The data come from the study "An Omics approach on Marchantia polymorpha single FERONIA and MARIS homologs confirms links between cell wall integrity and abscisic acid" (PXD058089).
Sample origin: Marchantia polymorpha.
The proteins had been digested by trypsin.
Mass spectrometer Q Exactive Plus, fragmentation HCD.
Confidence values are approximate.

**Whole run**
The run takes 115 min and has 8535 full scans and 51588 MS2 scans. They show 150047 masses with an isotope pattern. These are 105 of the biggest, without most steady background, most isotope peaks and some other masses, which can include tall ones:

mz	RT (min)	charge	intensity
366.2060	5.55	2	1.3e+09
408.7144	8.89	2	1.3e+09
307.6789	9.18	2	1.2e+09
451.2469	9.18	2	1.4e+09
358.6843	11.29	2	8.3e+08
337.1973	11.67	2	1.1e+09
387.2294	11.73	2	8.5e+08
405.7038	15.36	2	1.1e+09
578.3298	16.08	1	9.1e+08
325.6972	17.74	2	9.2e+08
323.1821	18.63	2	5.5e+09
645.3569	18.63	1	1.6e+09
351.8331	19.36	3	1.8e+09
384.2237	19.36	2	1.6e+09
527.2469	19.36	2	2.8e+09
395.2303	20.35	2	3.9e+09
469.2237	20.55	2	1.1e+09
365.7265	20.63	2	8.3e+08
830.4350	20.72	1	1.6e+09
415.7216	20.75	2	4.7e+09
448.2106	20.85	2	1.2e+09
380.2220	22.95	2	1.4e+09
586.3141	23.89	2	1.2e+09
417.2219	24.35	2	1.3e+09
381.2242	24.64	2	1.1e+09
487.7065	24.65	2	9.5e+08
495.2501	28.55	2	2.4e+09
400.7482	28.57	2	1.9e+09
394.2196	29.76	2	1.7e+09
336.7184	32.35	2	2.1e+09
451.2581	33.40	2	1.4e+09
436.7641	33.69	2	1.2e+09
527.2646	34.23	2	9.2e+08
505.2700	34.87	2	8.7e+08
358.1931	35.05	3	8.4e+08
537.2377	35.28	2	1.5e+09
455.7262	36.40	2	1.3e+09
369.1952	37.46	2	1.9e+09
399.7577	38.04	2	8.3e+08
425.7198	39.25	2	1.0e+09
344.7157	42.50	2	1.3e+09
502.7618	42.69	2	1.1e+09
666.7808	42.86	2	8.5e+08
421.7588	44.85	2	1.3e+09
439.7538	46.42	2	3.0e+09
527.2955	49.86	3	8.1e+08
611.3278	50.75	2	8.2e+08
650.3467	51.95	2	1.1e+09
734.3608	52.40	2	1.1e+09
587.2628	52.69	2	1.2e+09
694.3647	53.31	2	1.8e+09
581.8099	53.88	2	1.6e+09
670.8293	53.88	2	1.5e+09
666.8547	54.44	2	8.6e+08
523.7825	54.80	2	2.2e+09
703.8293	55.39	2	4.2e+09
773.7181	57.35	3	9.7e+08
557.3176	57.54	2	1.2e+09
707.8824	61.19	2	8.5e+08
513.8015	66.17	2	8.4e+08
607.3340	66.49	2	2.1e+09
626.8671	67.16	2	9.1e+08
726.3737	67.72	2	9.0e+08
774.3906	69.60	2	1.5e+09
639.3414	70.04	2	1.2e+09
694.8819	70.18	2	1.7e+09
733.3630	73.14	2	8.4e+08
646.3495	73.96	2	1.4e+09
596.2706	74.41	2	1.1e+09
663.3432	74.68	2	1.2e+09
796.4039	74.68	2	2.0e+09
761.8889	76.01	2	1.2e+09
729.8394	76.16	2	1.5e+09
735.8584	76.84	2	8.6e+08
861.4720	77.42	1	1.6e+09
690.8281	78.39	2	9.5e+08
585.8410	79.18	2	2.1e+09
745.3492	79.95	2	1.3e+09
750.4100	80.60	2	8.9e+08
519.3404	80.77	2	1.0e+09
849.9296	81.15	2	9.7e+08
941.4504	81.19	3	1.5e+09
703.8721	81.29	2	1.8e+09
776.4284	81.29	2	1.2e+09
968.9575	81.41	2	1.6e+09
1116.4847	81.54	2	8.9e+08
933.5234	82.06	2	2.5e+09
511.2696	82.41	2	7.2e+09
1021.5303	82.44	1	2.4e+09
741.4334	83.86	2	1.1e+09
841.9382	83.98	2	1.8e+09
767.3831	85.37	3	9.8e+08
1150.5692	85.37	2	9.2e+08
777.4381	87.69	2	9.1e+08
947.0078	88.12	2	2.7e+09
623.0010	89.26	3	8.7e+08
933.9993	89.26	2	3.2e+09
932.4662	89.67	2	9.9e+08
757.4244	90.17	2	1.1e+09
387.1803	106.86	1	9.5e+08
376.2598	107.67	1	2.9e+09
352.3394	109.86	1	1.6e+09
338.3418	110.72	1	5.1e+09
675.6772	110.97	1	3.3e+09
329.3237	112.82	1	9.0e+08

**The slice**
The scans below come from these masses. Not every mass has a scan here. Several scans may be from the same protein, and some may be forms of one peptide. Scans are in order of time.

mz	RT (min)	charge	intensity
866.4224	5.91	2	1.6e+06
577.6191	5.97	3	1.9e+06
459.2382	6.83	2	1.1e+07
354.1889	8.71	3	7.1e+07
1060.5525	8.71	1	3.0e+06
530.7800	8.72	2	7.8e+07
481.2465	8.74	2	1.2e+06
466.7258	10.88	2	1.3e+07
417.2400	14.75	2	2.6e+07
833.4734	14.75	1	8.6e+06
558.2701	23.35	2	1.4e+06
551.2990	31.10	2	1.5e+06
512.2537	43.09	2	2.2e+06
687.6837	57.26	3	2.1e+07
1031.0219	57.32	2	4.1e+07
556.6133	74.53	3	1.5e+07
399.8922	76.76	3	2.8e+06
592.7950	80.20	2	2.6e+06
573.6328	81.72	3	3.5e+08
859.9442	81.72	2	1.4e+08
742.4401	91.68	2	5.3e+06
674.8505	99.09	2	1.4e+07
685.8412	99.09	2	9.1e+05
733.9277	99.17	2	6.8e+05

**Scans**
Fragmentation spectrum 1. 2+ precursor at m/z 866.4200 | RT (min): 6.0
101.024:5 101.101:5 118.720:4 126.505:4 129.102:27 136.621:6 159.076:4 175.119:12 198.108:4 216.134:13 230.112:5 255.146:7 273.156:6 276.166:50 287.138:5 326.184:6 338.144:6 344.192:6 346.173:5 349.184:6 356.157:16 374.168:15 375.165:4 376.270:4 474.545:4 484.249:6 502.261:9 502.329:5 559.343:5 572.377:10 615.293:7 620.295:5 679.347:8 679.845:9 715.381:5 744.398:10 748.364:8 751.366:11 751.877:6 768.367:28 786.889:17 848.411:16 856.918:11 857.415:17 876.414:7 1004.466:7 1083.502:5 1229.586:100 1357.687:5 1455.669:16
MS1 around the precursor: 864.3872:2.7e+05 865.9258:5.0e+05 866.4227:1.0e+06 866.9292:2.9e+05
Best match: SAAGSKPQQQQQTDTR picked at isotope +1
Reliability: strong
Ion assignments: b2 (159.076); y1 (175.119); SK internal (216.134); b3 (230.112); GSK-H2O internal (255.146); GSK internal (273.156); y2 (276.166); b4 (287.138); AGSK internal (344.192); a5 (346.173); b5-H2O (356.157); b5 (374.168); b6-H2O (484.249); b6 (502.261); y10++ (615.293); y5 (620.295); y11++ (679.347); y11++ iso1 (679.845); y6 (748.364); y13++ (751.366); y14++ (786.889); prec-H2O++ (856.918); prec-NH3++ (857.415); y7 (876.414); y8 (1004.466); y10 (1229.586); y11 (1357.687); b14 (1455.669)

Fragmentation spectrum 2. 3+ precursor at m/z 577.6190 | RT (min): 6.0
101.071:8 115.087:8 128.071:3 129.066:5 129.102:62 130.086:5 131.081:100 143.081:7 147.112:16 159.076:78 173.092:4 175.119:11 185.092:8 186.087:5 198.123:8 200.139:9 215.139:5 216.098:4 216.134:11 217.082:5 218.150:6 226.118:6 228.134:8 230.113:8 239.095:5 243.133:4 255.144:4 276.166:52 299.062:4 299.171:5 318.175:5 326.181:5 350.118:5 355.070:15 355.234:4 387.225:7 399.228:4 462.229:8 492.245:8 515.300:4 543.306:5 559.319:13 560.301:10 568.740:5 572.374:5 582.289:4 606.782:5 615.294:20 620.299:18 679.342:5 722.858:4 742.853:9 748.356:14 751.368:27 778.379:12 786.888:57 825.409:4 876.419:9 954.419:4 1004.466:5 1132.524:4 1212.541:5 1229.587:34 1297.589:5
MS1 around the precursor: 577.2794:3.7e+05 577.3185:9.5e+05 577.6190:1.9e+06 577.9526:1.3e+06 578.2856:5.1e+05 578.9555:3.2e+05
Best match: SAAGSKPQQQQQTDTR
Reliability: very strong
Ion assignments: imm(Q) (101.071); AA-CO internal (115.087); AG internal (129.066); a2 (131.081); AA internal (143.081); b2 (159.076); y1 (175.119); PQ-CO internal (198.123); AGS internal (216.098); SK internal (216.134); TD internal (217.082); PQ internal (226.118); b3 (230.113); y2 (276.166); y4 (492.245); b7-NH3 (582.289); y10-NH3++ (606.782); y10++ (615.294); y5 (620.299); y11++ (679.342); y12++ (722.858); y13-NH3++ (742.853); y6 (748.356); y13++ (751.368); y14-NH3++ (778.379); y14++ (786.888); y7 (876.419); y8 (1004.466); y9 (1132.524); y10 (1229.587)

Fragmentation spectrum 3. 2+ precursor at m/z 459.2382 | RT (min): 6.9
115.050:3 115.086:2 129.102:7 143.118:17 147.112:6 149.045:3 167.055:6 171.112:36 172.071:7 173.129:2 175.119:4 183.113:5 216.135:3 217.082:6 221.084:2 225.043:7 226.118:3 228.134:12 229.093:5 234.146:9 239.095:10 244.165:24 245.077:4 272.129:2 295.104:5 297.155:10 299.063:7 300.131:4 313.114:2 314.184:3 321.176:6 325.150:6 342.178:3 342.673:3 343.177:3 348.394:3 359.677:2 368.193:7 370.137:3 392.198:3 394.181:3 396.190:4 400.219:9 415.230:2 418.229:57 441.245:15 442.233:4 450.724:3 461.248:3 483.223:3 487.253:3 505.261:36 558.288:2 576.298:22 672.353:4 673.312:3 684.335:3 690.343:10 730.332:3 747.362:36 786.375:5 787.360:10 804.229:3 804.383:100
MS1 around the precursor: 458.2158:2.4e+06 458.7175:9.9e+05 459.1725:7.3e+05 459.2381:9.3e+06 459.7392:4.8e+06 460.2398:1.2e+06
Best match: LGGNASPSSK
Reliability: very strong
Ion assignments: GG internal (115.050); y1-H2O (129.102); a2 (143.118); y1 (147.112); b2 (171.112); GN internal (172.071); y2-H2O (216.135); b3 (228.134); GGN internal (229.093); y2 (234.146); GGNA internal (300.131); a4 (314.184); y3 (321.176); b4-NH3 (325.150); b4 (342.178); y9-NH3++ (394.181); b5-NH3 (396.190); y4-H2O (400.219); y4 (418.229); prec-NH3++ (450.724); b6-NH3 (483.223); y5-H2O (487.253); y5 (505.261); y6-H2O (558.288); y6 (576.298); y7-NH3 (673.312); b8 (684.335); y7 (690.343); y8-NH3 (730.332); y8 (747.362); y9-H2O (786.375); y9-NH3 (787.360); y9 (804.383)

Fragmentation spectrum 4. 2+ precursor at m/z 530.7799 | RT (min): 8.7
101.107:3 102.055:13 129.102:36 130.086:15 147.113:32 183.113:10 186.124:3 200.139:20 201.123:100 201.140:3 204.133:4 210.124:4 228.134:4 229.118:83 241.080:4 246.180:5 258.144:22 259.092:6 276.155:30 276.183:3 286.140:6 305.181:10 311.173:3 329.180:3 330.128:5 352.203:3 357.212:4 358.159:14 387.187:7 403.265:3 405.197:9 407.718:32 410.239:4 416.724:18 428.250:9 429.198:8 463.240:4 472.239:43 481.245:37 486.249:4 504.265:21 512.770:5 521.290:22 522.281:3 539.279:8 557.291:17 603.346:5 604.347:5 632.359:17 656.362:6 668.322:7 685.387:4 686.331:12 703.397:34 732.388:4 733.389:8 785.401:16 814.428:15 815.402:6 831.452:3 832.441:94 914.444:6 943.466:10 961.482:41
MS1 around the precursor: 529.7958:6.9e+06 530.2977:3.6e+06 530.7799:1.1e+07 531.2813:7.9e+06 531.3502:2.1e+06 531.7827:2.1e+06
Best match: VEEAKVEEK
Reliability: very strong
Ion assignments: imm(K) (101.107); imm(E) (102.055); y1-H2O (129.102); y1-NH3 (130.086); y1 (147.113); AK internal (200.139); a2 (201.123); b2 (229.118); EE-H2O internal (241.080); y2-H2O (258.144); EE internal (259.092); y2 (276.155); EAK-H2O internal (311.173); EAK internal (329.180); EEA internal (330.128); y6++ (352.203); KVE internal (357.212); b3 (358.159); y3-H2O (387.187); y3 (405.197); y7-H2O++ (407.718); y7++ (416.724); EAKV internal (428.250); b4 (429.198); y8-H2O++ (472.239); y8++ (481.245); y4 (504.265); b5-H2O (539.279); b5 (557.291); y5 (632.359); b6 (656.362); y6-H2O (685.387); y6 (703.397); b7 (785.401); y7-H2O (814.428); y7 (832.441); b8 (914.444); y8-H2O (943.466); y8 (961.482)
Probable co-eluting peptide: QVVEAEAGKK [z=2] - b2 (228.134); y4 (403.265); y6 (603.346); y7 (732.388); y8 (831.452)

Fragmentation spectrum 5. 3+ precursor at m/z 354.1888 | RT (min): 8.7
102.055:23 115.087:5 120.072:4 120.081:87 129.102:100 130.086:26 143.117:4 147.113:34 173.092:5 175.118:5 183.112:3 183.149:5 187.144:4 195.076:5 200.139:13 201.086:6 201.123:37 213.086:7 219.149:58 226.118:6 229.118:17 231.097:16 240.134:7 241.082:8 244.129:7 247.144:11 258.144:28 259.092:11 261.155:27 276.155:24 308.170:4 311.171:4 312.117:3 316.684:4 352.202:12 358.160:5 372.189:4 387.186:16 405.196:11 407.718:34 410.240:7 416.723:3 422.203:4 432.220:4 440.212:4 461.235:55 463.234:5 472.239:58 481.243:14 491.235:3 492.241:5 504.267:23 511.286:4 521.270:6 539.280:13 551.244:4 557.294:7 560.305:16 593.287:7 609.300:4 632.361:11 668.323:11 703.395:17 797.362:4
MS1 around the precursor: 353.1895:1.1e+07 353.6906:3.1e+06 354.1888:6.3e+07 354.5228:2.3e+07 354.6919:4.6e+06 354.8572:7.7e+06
The same neutral mass as scan 4, in a different charge state and at about the same time. The peaks in common include scan 4's y2, y3, y4, y5, y6, y6++, y7++ and y8++.
Best match: VEEAKVEEK
Reliability: very strong
Ion assignments: imm(E) (102.055); y1-H2O (129.102); y1-NH3 (130.086); y1 (147.113); EA-CO internal (173.092); AK internal (200.139); EA internal (201.086); a2 (201.123); b2 (229.118); EE-CO internal (231.097); EE-H2O internal (241.082); y2-H2O (258.144); EE internal (259.092); y2 (276.155); y5-NH3++ (308.170); y5++ (316.684); y6++ (352.202); b3 (358.160); y3-H2O (387.186); y3 (405.196); y7-H2O++ (407.718); y7++ (416.723); y8-H2O++ (472.239); y8++ (481.243); y4 (504.267); b5-H2O (539.280); b5 (557.294); y5 (632.361); y6 (703.395)

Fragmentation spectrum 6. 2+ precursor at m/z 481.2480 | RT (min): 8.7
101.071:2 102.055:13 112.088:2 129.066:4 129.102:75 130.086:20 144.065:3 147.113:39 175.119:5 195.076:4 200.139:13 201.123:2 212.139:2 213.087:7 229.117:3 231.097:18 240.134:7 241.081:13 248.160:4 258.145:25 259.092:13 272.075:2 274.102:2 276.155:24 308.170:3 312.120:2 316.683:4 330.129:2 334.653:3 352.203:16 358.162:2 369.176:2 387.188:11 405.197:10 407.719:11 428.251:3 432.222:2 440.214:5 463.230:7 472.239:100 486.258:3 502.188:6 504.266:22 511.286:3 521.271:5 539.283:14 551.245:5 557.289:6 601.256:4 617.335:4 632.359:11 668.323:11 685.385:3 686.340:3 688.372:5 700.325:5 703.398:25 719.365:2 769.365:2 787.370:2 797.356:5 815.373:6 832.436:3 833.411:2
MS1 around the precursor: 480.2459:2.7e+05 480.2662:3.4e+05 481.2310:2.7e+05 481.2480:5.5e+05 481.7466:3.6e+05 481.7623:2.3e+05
Against scan 5, this peptide measures about 99.06 Da lighter. The two peak together, so the shorter may have broken off the longer in the ion source. The peaks in common include that scan's y1, y2, y3, y4, y5, y5++, y6 and y6++. Shifted by that mass: that scan's b3 to 259.092 (b2 here).
Best match: EEAKVEEK
Reliability: very strong
Ion assignments: a1 (102.055); y1-H2O (129.102); y1-NH3 (130.086); y1 (147.113); AK internal (200.139); VE-CO internal (201.123); VE internal (229.117); a2 (231.097); b2-H2O (241.081); y2-H2O (258.145); b2 (259.092); y2 (276.155); y5-NH3++ (308.170); b3-H2O (312.120); y5++ (316.683); b3 (330.129); y6++ (352.203); VEE internal (358.162); y3-H2O (387.188); y3 (405.197); y7-H2O++ (407.719); EAKV internal (428.251); b4-H2O (440.214); prec-H2O++ (472.239); y4-H2O (486.258); y4 (504.266); b5-H2O (539.283); b5 (557.289); y5 (632.359); b6-H2O (668.323); y6-H2O (685.385); b6 (686.340); y6 (703.398); b7 (815.373); y7 (832.436)

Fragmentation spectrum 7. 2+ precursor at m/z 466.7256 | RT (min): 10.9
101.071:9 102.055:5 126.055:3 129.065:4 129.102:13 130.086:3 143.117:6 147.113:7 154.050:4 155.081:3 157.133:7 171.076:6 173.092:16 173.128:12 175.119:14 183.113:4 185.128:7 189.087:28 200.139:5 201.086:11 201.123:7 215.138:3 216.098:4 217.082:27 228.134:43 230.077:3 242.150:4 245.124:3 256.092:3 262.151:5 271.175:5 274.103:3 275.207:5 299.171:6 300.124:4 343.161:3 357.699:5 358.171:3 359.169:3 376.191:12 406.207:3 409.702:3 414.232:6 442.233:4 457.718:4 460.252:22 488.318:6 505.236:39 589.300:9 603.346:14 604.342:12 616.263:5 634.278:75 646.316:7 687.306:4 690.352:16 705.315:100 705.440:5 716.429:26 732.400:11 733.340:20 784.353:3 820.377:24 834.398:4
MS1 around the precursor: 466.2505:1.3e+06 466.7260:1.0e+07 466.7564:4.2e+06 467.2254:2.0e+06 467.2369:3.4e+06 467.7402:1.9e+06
Best match: GGLAEENSR
Reliability: very strong
Ion assignments: imm(E) (102.055); LA-CO internal (157.133); AE-CO internal (173.092); y1 (175.119); LA internal (185.128); a3 (200.139); AE internal (201.086); b3 (228.134); GLA internal (242.150); y2-NH3 (245.124); y2 (262.151); a4 (271.175); b4 (299.171); y3-NH3 (359.169); y3 (376.191); y7++ (409.702); prec-H2O++ (457.718); y4 (505.236); y5-H2O (616.263); y5 (634.278); y6-H2O (687.306); y6 (705.315)

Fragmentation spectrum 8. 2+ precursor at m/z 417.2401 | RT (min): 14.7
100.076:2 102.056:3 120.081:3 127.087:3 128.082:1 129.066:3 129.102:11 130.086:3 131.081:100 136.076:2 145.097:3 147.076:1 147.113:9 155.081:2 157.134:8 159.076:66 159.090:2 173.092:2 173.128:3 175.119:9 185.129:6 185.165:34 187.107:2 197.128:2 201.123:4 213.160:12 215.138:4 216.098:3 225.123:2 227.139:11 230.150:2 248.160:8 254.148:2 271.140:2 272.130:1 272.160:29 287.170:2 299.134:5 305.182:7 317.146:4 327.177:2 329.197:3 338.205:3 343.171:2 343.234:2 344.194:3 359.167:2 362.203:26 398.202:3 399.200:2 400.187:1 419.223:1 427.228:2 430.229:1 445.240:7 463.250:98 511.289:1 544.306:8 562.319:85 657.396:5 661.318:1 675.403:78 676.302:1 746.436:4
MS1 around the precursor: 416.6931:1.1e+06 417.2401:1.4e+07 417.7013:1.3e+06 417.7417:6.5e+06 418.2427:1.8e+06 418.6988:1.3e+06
Best match: SALVTGGTK
Reliability: very strong
Ion assignments: y1-H2O (129.102); y1-NH3 (130.086); a2 (131.081); y1 (147.113); AL-CO internal (157.134); b2 (159.076); y4-NH3++ (173.092); VT-CO internal (173.128); AL internal (185.129); LV-CO internal (185.165); VT internal (201.123); LV internal (213.160); TGG internal (216.098); y2-H2O (230.150); y2 (248.160); b3-H2O (254.148); b3 (272.160); y3-H2O (287.170); y3 (305.182); TGGT internal (317.146); y7-H2O++ (329.197); y7++ (338.205); y4-H2O (344.194); y4 (362.203); y5-H2O (445.240); y5 (463.250); b6-H2O (511.289); y6-H2O (544.306); y6 (562.319); y7-H2O (657.396); y7 (675.403); y8 (746.436)

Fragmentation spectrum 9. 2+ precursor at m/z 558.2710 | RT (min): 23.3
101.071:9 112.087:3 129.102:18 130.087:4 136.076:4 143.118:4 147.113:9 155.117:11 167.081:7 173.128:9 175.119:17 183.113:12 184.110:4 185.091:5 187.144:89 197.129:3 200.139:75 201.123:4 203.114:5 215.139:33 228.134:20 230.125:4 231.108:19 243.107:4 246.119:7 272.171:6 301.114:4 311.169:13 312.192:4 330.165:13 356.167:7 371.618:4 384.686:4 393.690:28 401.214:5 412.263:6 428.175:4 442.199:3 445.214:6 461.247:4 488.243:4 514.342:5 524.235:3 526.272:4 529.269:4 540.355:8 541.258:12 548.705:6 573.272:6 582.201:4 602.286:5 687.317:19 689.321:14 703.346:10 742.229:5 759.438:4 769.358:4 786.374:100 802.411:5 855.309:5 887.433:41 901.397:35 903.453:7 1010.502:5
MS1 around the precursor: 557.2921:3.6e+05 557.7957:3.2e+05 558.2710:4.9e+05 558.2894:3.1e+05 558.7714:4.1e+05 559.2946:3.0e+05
Best match: TLDPSNSPER
Reliability: very strong
Ion assignments: imm(R-NH3) (112.087); PS-H2O internal (167.081); y1 (175.119); PS internal (185.091); a2 (187.144); b2-H2O (197.129); b2 (215.139); b3 (330.165); y7-H2O++ (384.686); y7++ (393.690); y3 (401.214); NSPE internal (428.175); y8-H2O++ (442.199); y4 (488.243); y5 (602.286); y6 (689.321); y7 (786.374); y8 (901.397)

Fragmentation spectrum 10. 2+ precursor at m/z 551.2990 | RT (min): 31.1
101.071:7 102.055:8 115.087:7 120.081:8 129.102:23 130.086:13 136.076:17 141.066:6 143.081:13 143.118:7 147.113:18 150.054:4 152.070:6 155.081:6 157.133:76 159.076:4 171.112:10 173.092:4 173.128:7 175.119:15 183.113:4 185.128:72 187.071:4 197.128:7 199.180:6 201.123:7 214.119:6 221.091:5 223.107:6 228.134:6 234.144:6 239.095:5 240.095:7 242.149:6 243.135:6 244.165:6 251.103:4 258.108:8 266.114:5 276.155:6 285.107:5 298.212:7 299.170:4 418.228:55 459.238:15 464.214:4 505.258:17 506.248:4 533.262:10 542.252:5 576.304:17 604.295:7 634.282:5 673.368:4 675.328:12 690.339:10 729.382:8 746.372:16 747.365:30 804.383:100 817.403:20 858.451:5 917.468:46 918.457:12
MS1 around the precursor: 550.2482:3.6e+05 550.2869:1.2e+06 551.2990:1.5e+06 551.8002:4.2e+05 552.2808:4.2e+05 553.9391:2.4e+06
Compared with scan 3, the neutral mass is about 184.12 Da heavier. Shared peaks include that scan's y1, y2, y4, y5, y6, y7, y8 and y9.
Best match: ALLGGNASPSSK
Reliability: very strong
Ion assignments: y1-H2O (129.102); y1-NH3 (130.086); AS-H2O internal (141.066); LG-CO internal (143.118); y1 (147.113); a2 (157.133); AS internal (159.076); LG internal (171.112); b2 (185.128); LGG internal (228.134); y2 (234.144); b3 (298.212); y4 (418.228); y10++ (459.238); y5 (505.258); y6 (576.304); y7 (690.339); y8 (747.365); y9 (804.383); y10 (917.468)

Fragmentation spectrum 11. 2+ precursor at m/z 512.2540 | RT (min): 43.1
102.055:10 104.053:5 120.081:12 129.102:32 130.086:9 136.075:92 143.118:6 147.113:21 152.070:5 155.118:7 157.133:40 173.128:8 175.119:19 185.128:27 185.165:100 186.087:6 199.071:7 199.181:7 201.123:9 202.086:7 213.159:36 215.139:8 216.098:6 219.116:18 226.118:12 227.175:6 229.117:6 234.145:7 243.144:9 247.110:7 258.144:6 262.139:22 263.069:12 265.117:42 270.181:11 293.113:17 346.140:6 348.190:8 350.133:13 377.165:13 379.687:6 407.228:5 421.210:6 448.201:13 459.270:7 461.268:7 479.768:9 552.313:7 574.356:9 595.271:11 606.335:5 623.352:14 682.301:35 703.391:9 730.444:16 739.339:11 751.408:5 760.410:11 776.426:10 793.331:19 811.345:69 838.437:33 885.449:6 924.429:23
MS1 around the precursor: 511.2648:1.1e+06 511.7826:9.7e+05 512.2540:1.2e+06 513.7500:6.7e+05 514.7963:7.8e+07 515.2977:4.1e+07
Best match: VLESFADDK
Reliability: very strong
Ion assignments: imm(E) (102.055); imm(F) (120.081); y1-H2O (129.102); y1-NH3 (130.086); y1 (147.113); a2 (185.165); b2 (213.159); y2 (262.139); y3 (377.165); y4 (448.201); y5 (595.271); y6 (682.301); y7-H2O (793.331); y7 (811.345); y8 (924.429)

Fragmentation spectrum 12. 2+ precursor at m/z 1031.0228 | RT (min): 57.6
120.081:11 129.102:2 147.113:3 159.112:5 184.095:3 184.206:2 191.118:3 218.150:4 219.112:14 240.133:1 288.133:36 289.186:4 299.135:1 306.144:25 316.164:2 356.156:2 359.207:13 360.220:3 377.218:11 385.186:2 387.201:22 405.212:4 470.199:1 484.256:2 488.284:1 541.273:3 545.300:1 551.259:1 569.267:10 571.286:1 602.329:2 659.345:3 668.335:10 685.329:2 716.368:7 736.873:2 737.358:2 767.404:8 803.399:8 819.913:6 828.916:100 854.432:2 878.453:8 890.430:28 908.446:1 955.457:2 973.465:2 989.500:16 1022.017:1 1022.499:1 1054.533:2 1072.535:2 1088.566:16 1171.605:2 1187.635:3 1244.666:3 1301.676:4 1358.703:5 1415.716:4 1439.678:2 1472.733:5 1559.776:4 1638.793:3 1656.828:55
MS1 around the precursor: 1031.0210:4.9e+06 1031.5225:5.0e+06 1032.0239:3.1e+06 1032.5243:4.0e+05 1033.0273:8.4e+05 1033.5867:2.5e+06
Best match: FASVPSGGGGGVVVSSGGGGGAAAAK
Reliability: very strong
Ion assignments: imm(F) (120.081); y1-H2O (129.102); y1 (147.113); a2 (191.118); y2 (218.150); b2 (219.112); b3-H2O (288.133); y3 (289.186); PSGG internal (299.135); b3 (306.144); PSGGG internal (356.156); y4 (360.220); a4 (377.218); b4-H2O (387.201); b4 (405.212); b5-H2O (484.256); y6 (488.284); y7 (545.300); b6-H2O (571.286); y8 (602.329); y9 (659.345); b8-H2O (685.329); y10 (716.368); y20++ (736.873); y11 (803.399); y22-H2O++ (819.913); y22++ (828.916); y23++ (878.453); y12 (890.430); b12-H2O (955.457); b12 (973.465); y13 (989.500); prec-H2O++ (1022.017); prec-NH3++ (1022.499); b13-H2O (1054.533); b13 (1072.535); y14 (1088.566); b14 (1171.605); y15 (1187.635); y16 (1244.666); y17 (1301.676); y18 (1358.703); y19 (1415.716); y20 (1472.733); y21 (1559.776); y22 (1656.828)

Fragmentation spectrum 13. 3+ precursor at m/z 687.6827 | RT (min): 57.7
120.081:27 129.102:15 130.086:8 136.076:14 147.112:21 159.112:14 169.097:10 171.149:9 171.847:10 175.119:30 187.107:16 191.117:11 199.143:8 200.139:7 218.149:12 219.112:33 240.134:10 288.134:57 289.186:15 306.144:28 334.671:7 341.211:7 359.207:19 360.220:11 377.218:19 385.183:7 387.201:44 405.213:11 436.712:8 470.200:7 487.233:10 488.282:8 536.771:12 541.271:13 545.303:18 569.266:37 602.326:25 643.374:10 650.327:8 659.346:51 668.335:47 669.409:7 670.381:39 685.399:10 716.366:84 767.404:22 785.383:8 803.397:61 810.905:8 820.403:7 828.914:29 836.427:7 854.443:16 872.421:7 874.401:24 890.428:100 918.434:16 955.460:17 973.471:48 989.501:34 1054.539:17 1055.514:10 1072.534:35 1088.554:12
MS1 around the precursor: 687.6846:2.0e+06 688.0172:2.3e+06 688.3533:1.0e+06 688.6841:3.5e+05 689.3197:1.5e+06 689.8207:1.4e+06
The same neutral mass as scan 12, at another charge and at about the same time. The peaks in common include that scan's y7, y8, y9, y10, y11, y12, y13 and y22++.
Best match: FASVPSGGGGGVVVSSGGGGGAAAAK
Reliability: very strong
Ion assignments: imm(F) (120.081); y1-H2O (129.102); y1-NH3 (130.086); y1 (147.112); SV-CO internal (159.112); SV-H2O internal (169.097); VV-CO internal (171.149); SV internal (187.107); a2 (191.117); VV internal (199.143); y2-H2O (200.139); y2 (218.149); b2 (219.112); b3-H2O (288.134); y3 (289.186); b3 (306.144); y4 (360.220); a4 (377.218); b4-H2O (387.201); b4 (405.213); y12-H2O++ (436.712); y6 (488.282); y7 (545.303); y8 (602.326); y9 (659.346); y10 (716.366); y11-H2O (785.383); y11 (803.397); y22-NH3++ (820.403); y22++ (828.914); y12-H2O (872.421); b11 (874.401); y12 (890.428); b12-H2O (955.460); b12 (973.471); y13 (989.501); b13-H2O (1054.539); b13 (1072.534)

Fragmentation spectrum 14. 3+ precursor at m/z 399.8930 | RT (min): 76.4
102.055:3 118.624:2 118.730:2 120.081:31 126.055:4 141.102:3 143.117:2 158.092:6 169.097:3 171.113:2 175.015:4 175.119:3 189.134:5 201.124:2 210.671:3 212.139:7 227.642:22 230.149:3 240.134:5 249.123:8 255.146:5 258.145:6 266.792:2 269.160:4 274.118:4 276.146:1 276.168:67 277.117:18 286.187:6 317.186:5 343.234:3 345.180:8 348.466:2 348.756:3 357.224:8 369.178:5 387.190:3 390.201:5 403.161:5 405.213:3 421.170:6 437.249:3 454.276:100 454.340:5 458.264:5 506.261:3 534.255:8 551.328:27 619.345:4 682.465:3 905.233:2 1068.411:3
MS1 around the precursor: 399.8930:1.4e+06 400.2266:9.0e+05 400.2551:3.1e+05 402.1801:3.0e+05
Best match: unidentified

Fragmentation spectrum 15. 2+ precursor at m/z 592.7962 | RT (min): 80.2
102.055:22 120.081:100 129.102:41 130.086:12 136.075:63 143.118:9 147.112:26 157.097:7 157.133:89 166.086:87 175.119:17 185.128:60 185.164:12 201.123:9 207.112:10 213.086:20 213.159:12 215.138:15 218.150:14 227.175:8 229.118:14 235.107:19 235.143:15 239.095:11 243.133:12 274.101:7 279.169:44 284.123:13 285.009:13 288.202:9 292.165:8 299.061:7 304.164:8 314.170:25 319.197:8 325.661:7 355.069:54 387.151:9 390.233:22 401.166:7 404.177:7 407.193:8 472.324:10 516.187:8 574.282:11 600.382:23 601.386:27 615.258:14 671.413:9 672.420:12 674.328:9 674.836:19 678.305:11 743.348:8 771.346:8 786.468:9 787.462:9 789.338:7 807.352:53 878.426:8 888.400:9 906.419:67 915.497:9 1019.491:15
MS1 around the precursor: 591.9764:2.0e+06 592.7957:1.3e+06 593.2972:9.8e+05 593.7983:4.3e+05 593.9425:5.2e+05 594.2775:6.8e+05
Best match: YKDN[Deamidated]GVEVLF
Reliability: strong
Ion assignments: imm(E) (102.055); imm(F) (120.081); imm(Y) (136.075); y1 (166.086); y2 (279.169); b2 (292.165); DN[Deamidated]GV internal (387.151); N[Deamidated]GVE internal (401.166); b7++ (404.177); b3 (407.193); b6 (678.305); b7-H2O (789.338); b7 (807.352); a8 (878.426); b8-H2O (888.400); b8 (906.419); b9 (1019.491)

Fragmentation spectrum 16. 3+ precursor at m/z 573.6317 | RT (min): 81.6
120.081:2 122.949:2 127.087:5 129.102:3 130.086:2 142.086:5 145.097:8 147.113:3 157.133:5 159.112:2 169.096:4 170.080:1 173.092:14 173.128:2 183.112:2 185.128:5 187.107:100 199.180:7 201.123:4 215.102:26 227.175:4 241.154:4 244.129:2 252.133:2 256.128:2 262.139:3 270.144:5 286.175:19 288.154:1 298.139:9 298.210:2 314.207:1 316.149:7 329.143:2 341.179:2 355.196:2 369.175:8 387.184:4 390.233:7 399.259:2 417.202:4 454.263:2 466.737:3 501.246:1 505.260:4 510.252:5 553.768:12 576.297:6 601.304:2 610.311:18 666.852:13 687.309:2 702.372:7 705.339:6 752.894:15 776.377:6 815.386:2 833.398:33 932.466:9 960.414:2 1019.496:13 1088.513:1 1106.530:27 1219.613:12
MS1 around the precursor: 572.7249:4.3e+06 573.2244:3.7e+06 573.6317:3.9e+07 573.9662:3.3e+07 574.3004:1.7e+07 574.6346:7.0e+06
Best match: DVTAILSSVGAEADKDK
Reliability: very strong
Ion assignments: y1-H2O (129.102); y1-NH3 (130.086); TA-CO internal (145.097); y1 (147.113); AI-CO internal (157.133); TA internal (173.092); VT-CO internal (173.128); VT-H2O internal (183.112); AI internal (185.128); a2 (187.107); IL-CO internal (199.180); VT internal (201.123); b2 (215.102); IL internal (227.175); y2-H2O (244.129); y2 (262.139); TAI internal (286.175); a3 (288.154); b3-H2O (298.139); AIL internal (298.210); ILS internal (314.207); b3 (316.149); GAEA internal (329.143); b4-H2O (369.175); b4 (387.184); y3 (390.233); TAIL internal (399.259); y8++ (417.202); y9++ (466.737); y10-H2O++ (501.246); y4 (505.260); y10++ (510.252); y11++ (553.768); y5 (576.297); y12-H2O++ (601.304); y12++ (610.311); y13++ (666.852); y14++ (702.372); y6 (705.339); y15++ (752.894); y7 (776.377); y8-H2O (815.386); y8 (833.398); y9 (932.466); y10 (1019.496); y11-H2O (1088.513); y11 (1106.530); y12 (1219.613)

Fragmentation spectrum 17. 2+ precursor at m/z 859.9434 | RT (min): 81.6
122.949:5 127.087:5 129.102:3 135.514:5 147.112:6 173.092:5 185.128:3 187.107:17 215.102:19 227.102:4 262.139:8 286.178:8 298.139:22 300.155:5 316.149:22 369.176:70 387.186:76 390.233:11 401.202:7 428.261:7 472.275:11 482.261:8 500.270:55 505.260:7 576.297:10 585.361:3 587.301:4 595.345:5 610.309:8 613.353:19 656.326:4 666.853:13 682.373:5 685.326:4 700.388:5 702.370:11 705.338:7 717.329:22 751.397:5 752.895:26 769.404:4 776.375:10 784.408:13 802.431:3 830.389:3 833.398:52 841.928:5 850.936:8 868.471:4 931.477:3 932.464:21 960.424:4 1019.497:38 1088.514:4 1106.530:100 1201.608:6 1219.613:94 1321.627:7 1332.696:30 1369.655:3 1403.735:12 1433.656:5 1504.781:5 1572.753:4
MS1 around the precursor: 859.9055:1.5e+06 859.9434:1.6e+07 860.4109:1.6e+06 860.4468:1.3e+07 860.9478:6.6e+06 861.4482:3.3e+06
Same neutral mass as scan 16, at another charge and at about the same time. Shared peaks include that scan's y9, y10, y11, y12, y12++, y13++, y14++ and y15++.
Best match: DVTAILSSVGAEADKDK
Reliability: very strong
Ion assignments: y1-H2O (129.102); y1 (147.112); TA internal (173.092); AI internal (185.128); a2 (187.107); b2 (215.102); y2 (262.139); b3-H2O (298.139); b3 (316.149); b4-H2O (369.176); b4 (387.186); y3 (390.233); a5 (472.275); b5-H2O (482.261); b5 (500.270); y4 (505.260); y5 (576.297); a6 (585.361); b6-H2O (595.345); y12++ (610.309); b6 (613.353); y13++ (666.853); b7-H2O (682.373); b7 (700.388); y14++ (702.370); y6 (705.338); y15++ (752.895); b8-H2O (769.404); y7 (776.375); y16++ (802.431); y8 (833.398); prec-H2O++ (850.936); b9-H2O (868.471); y9 (932.464); y10 (1019.497); y11-H2O (1088.514); y11 (1106.530); y12-H2O (1201.608); y12 (1219.613); y13 (1332.696); y14 (1403.735); y15 (1504.781)
Probable co-eluting peptide: VWPEEM[Oxidation]FPMQPVGR [z=2] - y4 (428.261); y7 (784.408); y8 (931.477); y12 (1433.656)

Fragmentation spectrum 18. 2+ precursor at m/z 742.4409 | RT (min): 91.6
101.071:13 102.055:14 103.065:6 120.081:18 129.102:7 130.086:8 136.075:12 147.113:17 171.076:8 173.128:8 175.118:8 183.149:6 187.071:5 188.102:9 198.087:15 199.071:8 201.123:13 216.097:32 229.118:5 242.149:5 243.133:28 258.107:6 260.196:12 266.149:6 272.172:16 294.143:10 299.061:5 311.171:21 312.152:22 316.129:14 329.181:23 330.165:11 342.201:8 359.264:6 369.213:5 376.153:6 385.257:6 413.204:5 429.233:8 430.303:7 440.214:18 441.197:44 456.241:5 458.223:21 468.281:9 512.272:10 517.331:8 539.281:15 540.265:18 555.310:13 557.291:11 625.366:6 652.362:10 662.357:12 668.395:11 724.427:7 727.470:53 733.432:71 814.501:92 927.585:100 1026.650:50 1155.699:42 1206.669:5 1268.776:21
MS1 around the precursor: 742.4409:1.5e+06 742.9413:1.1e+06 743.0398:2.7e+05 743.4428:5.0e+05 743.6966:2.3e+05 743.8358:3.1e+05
Best match: QSLEVLSPLSAVLK
Reliability: very strong
Ion assignments: a1 (101.071); imm(E) (102.055); y1-H2O (129.102); y1-NH3 (130.086); y1 (147.113); SL-CO internal (173.128); a2 (188.102); b2-H2O (198.087); b2-NH3 (199.071); SL internal (201.123); b2 (216.097); EV internal (229.118); LE internal (243.133); y2 (260.196); b3-H2O (311.171); b3-NH3 (312.152); b3 (329.181); SLE internal (330.165); LEV internal (342.201); y3 (359.264); PLSA internal (369.213); SLEV internal (429.233); y4 (430.303); b4-H2O (440.214); b4-NH3 (441.197); b4 (458.223); PLSAV internal (468.281); y5 (517.331); b5-H2O (539.281); b5-NH3 (540.265); b5 (557.291); b6-H2O (652.362); y7 (727.470); prec-H2O++ (733.432); y8 (814.501); y9 (927.585); y10 (1026.650); y11 (1155.699); b12-H2O (1206.669); y12 (1268.776)

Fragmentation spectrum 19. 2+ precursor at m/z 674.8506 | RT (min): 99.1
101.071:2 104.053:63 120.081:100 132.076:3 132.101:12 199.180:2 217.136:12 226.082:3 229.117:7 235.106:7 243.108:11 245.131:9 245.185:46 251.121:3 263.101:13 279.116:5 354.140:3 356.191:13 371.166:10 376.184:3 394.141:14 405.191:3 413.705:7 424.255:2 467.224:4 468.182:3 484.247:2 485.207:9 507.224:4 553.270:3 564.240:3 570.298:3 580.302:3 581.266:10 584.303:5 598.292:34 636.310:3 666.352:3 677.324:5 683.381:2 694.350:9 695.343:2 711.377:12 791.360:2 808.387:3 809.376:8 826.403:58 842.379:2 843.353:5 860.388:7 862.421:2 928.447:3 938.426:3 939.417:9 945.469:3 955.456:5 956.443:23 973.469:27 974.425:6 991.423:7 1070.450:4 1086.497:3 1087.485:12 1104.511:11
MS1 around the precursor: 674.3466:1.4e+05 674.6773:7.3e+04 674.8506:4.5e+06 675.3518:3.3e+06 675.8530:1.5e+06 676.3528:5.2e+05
Best match: NQQNLIDFMII
Reliability: very strong
Ion assignments: imm(Q) (101.071); imm(M) (104.053); imm(F) (120.081); y1 (132.101); MI-CO internal (217.136); b2-NH3 (226.082); ID internal (229.117); DF-CO internal (235.106); b2 (243.108); MI internal (245.131); y2 (245.185); FM-CO internal (251.121); DF internal (263.101); FM internal (279.116); b3-NH3 (354.140); QNL internal (356.191); b3 (371.166); IDF internal (376.184); DFM internal (394.141); b4-NH3 (468.182); QQNL internal (484.247); b4 (485.207); IDFM internal (507.224); a5 (570.298); b5-NH3 (581.266); b5 (598.292); a6 (683.381); b6-NH3 (694.350); b6 (711.377); b7-H2O (808.387); b7-NH3 (809.376); b7 (826.403); a8 (945.469); b8-H2O (955.456); b8-NH3 (956.443); b8 (973.469); b9-H2O (1086.497); b9-NH3 (1087.485); b9 (1104.511)

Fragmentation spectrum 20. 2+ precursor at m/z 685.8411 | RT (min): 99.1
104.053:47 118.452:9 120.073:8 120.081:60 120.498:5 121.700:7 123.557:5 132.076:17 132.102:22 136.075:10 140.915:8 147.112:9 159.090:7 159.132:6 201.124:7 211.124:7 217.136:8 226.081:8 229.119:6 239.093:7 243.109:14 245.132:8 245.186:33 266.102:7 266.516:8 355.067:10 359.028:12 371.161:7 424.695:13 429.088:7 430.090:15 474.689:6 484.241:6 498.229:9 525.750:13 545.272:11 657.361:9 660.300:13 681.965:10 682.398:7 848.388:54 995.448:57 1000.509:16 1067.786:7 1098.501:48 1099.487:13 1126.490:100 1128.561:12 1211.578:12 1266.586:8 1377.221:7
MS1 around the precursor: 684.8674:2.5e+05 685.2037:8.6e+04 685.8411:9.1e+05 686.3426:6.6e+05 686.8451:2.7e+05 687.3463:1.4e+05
Relative to scan 19, this peptide measures about 21.98 Da heavier. Shared peaks include that scan's b2, b3, y1 and y2. Moved by the same mass: that scan's b7 to 848.388, b8 to 995.448, b9 to 1126.490.
Best match: NQQNLIDFMII, carrying a sodium ion in place of a proton (+21.982 Da) at an undetermined site
Reliability: strong
Ion assignments: imm(M) (104.053); imm(F) (120.081); y1 (132.102); MI-CO internal (217.136); b2-NH3 (226.081); b2 (243.109); MI internal (245.132); y2 (245.186); b3 (371.161); y5 (660.300); b7 (848.388); b8 (995.448); y8 (1000.509); a9 (1098.501); b9 (1126.490); y9 (1128.561)

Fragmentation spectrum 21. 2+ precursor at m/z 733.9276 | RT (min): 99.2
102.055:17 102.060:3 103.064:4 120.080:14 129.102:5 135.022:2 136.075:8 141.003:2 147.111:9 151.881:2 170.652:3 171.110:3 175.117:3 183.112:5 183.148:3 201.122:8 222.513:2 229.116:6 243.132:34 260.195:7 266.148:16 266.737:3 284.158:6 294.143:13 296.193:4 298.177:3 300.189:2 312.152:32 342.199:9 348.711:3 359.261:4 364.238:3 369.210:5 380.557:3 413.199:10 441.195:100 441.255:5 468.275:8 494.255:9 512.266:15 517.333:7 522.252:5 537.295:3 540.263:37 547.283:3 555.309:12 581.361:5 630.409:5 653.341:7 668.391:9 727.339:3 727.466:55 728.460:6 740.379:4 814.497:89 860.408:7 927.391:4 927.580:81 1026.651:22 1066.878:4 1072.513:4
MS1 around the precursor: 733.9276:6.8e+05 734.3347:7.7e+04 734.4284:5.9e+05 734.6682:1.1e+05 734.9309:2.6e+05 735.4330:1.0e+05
Relative to scan 18, this peptide measures about 17.03 Da lighter. Recurring here: scan 18's y1, y2, y3, y5, y7, y8, y9 and y10. Moved by the same mass: that scan's b3 to 312.152, b4 to 441.195, b5 to 540.263.
Best match: [Gln->pyro-Glu]-QSLEVLSPLSAVLK
Reliability: very strong
Ion assignments: imm(E) (102.055); y1-H2O (129.102); y1 (147.111); AV internal (171.110); SL-H2O internal (183.112); SL internal (201.122); EV internal (229.116); LE internal (243.132); y2 (260.195); a3 (284.158); b3-H2O (294.143); VLS internal (300.189); b3 (312.152); LEV internal (342.199); y3 (359.261); y7++ (364.238); PLSA internal (369.210); a4 (413.199); b4 (441.195); PLSAV internal (468.275); a5 (512.266); y5 (517.333); b5-H2O (522.252); b5 (540.263); PLSAVL internal (581.361); y6 (630.409); b6 (653.341); y7 (727.466); b7 (740.379); y8 (814.497); y9 (927.580); y10 (1026.651)

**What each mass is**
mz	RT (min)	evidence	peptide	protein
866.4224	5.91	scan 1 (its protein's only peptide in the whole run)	SAAGSKPQQQQQTDTR picked at isotope +1	Glutaredoxin domain-containing protein (A0A176VFE2) (rests on one peptide)
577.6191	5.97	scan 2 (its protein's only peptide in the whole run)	SAAGSKPQQQQQTDTR	Glutaredoxin domain-containing protein (A0A176VFE2) (rests on one peptide)
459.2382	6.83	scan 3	LGGNASPSSK	Uncharacterized protein (A0A176VYG5)
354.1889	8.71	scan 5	VEEAKVEEK	Uncharacterized protein (A0A176VYG5)
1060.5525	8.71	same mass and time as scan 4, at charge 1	VEEAKVEEK	Uncharacterized protein (A0A176VYG5)
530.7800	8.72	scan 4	VEEAKVEEK	Uncharacterized protein (A0A176VYG5)
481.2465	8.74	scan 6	EEAKVEEK	Uncharacterized protein (A0A176VYG5)
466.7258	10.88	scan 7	GGLAEENSR	Exocyst complex component (A0AAF6AMN4)
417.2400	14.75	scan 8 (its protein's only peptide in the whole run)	SALVTGGTK	Thioredoxin-like protein 4B (A0A176VY82) (rests on one peptide)
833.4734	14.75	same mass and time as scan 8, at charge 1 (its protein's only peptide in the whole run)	SALVTGGTK	Thioredoxin-like protein 4B (A0A176VY82) (rests on one peptide)
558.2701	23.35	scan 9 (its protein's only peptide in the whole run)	TLDPSNSPER	DUF4097 domain-containing protein (A0A176VJY2) (rests on one peptide)
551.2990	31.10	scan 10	ALLGGNASPSSK	Uncharacterized protein (A0A176VYG5)
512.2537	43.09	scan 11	VLESFADDK	Exocyst complex component (A0AAF6AMN4)
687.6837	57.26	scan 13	FASVPSGGGGGVVVSSGGGGGAAAAK	Uncharacterized protein (A0A176VYG5)
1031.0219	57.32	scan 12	FASVPSGGGGGVVVSSGGGGGAAAAK	Uncharacterized protein (A0A176VYG5)
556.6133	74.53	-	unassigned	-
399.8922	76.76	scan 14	unassigned	-
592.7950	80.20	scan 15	YKDN[Deamidated]GVEVLF	Uncharacterized protein (A0A176VDD6)
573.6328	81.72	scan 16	DVTAILSSVGAEADKDK	Uncharacterized protein (A0A176VYG5)
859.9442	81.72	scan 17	DVTAILSSVGAEADKDK	Uncharacterized protein (A0A176VYG5)
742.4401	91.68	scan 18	QSLEVLSPLSAVLK	Uncharacterized protein (A0A176VDD6)
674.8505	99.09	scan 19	NQQNLIDFMII	chlL
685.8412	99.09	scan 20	NQQNLIDFMII, carrying a sodium ion in place of a proton (+21.982 Da) at an undetermined site	chlL
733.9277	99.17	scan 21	[Gln->pyro-Glu]-QSLEVLSPLSAVLK	Uncharacterized protein (A0A176VDD6)

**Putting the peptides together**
- Scans 3, 4, 5, 6, 10, 12, 13, 16 and 17: 6 peptides of Uncharacterized protein (AXG93_2145s1470, A0A176VYG5). These scans cover residues 10-38 and 62-96 of its 113 residues.
- Scans 7 and 11: 2 peptides of Exocyst complex component (Mp_1g07700, A0AAF6AMN4). These scans cover residues 102-110 and 693-701 of its 795 residues.
- Scans 15, 18 and 21: 2 peptides of Uncharacterized protein (AXG93_3022s1080, A0A176VDD6). These scans cover residues 307-320 and 349-358 of its 358 residues.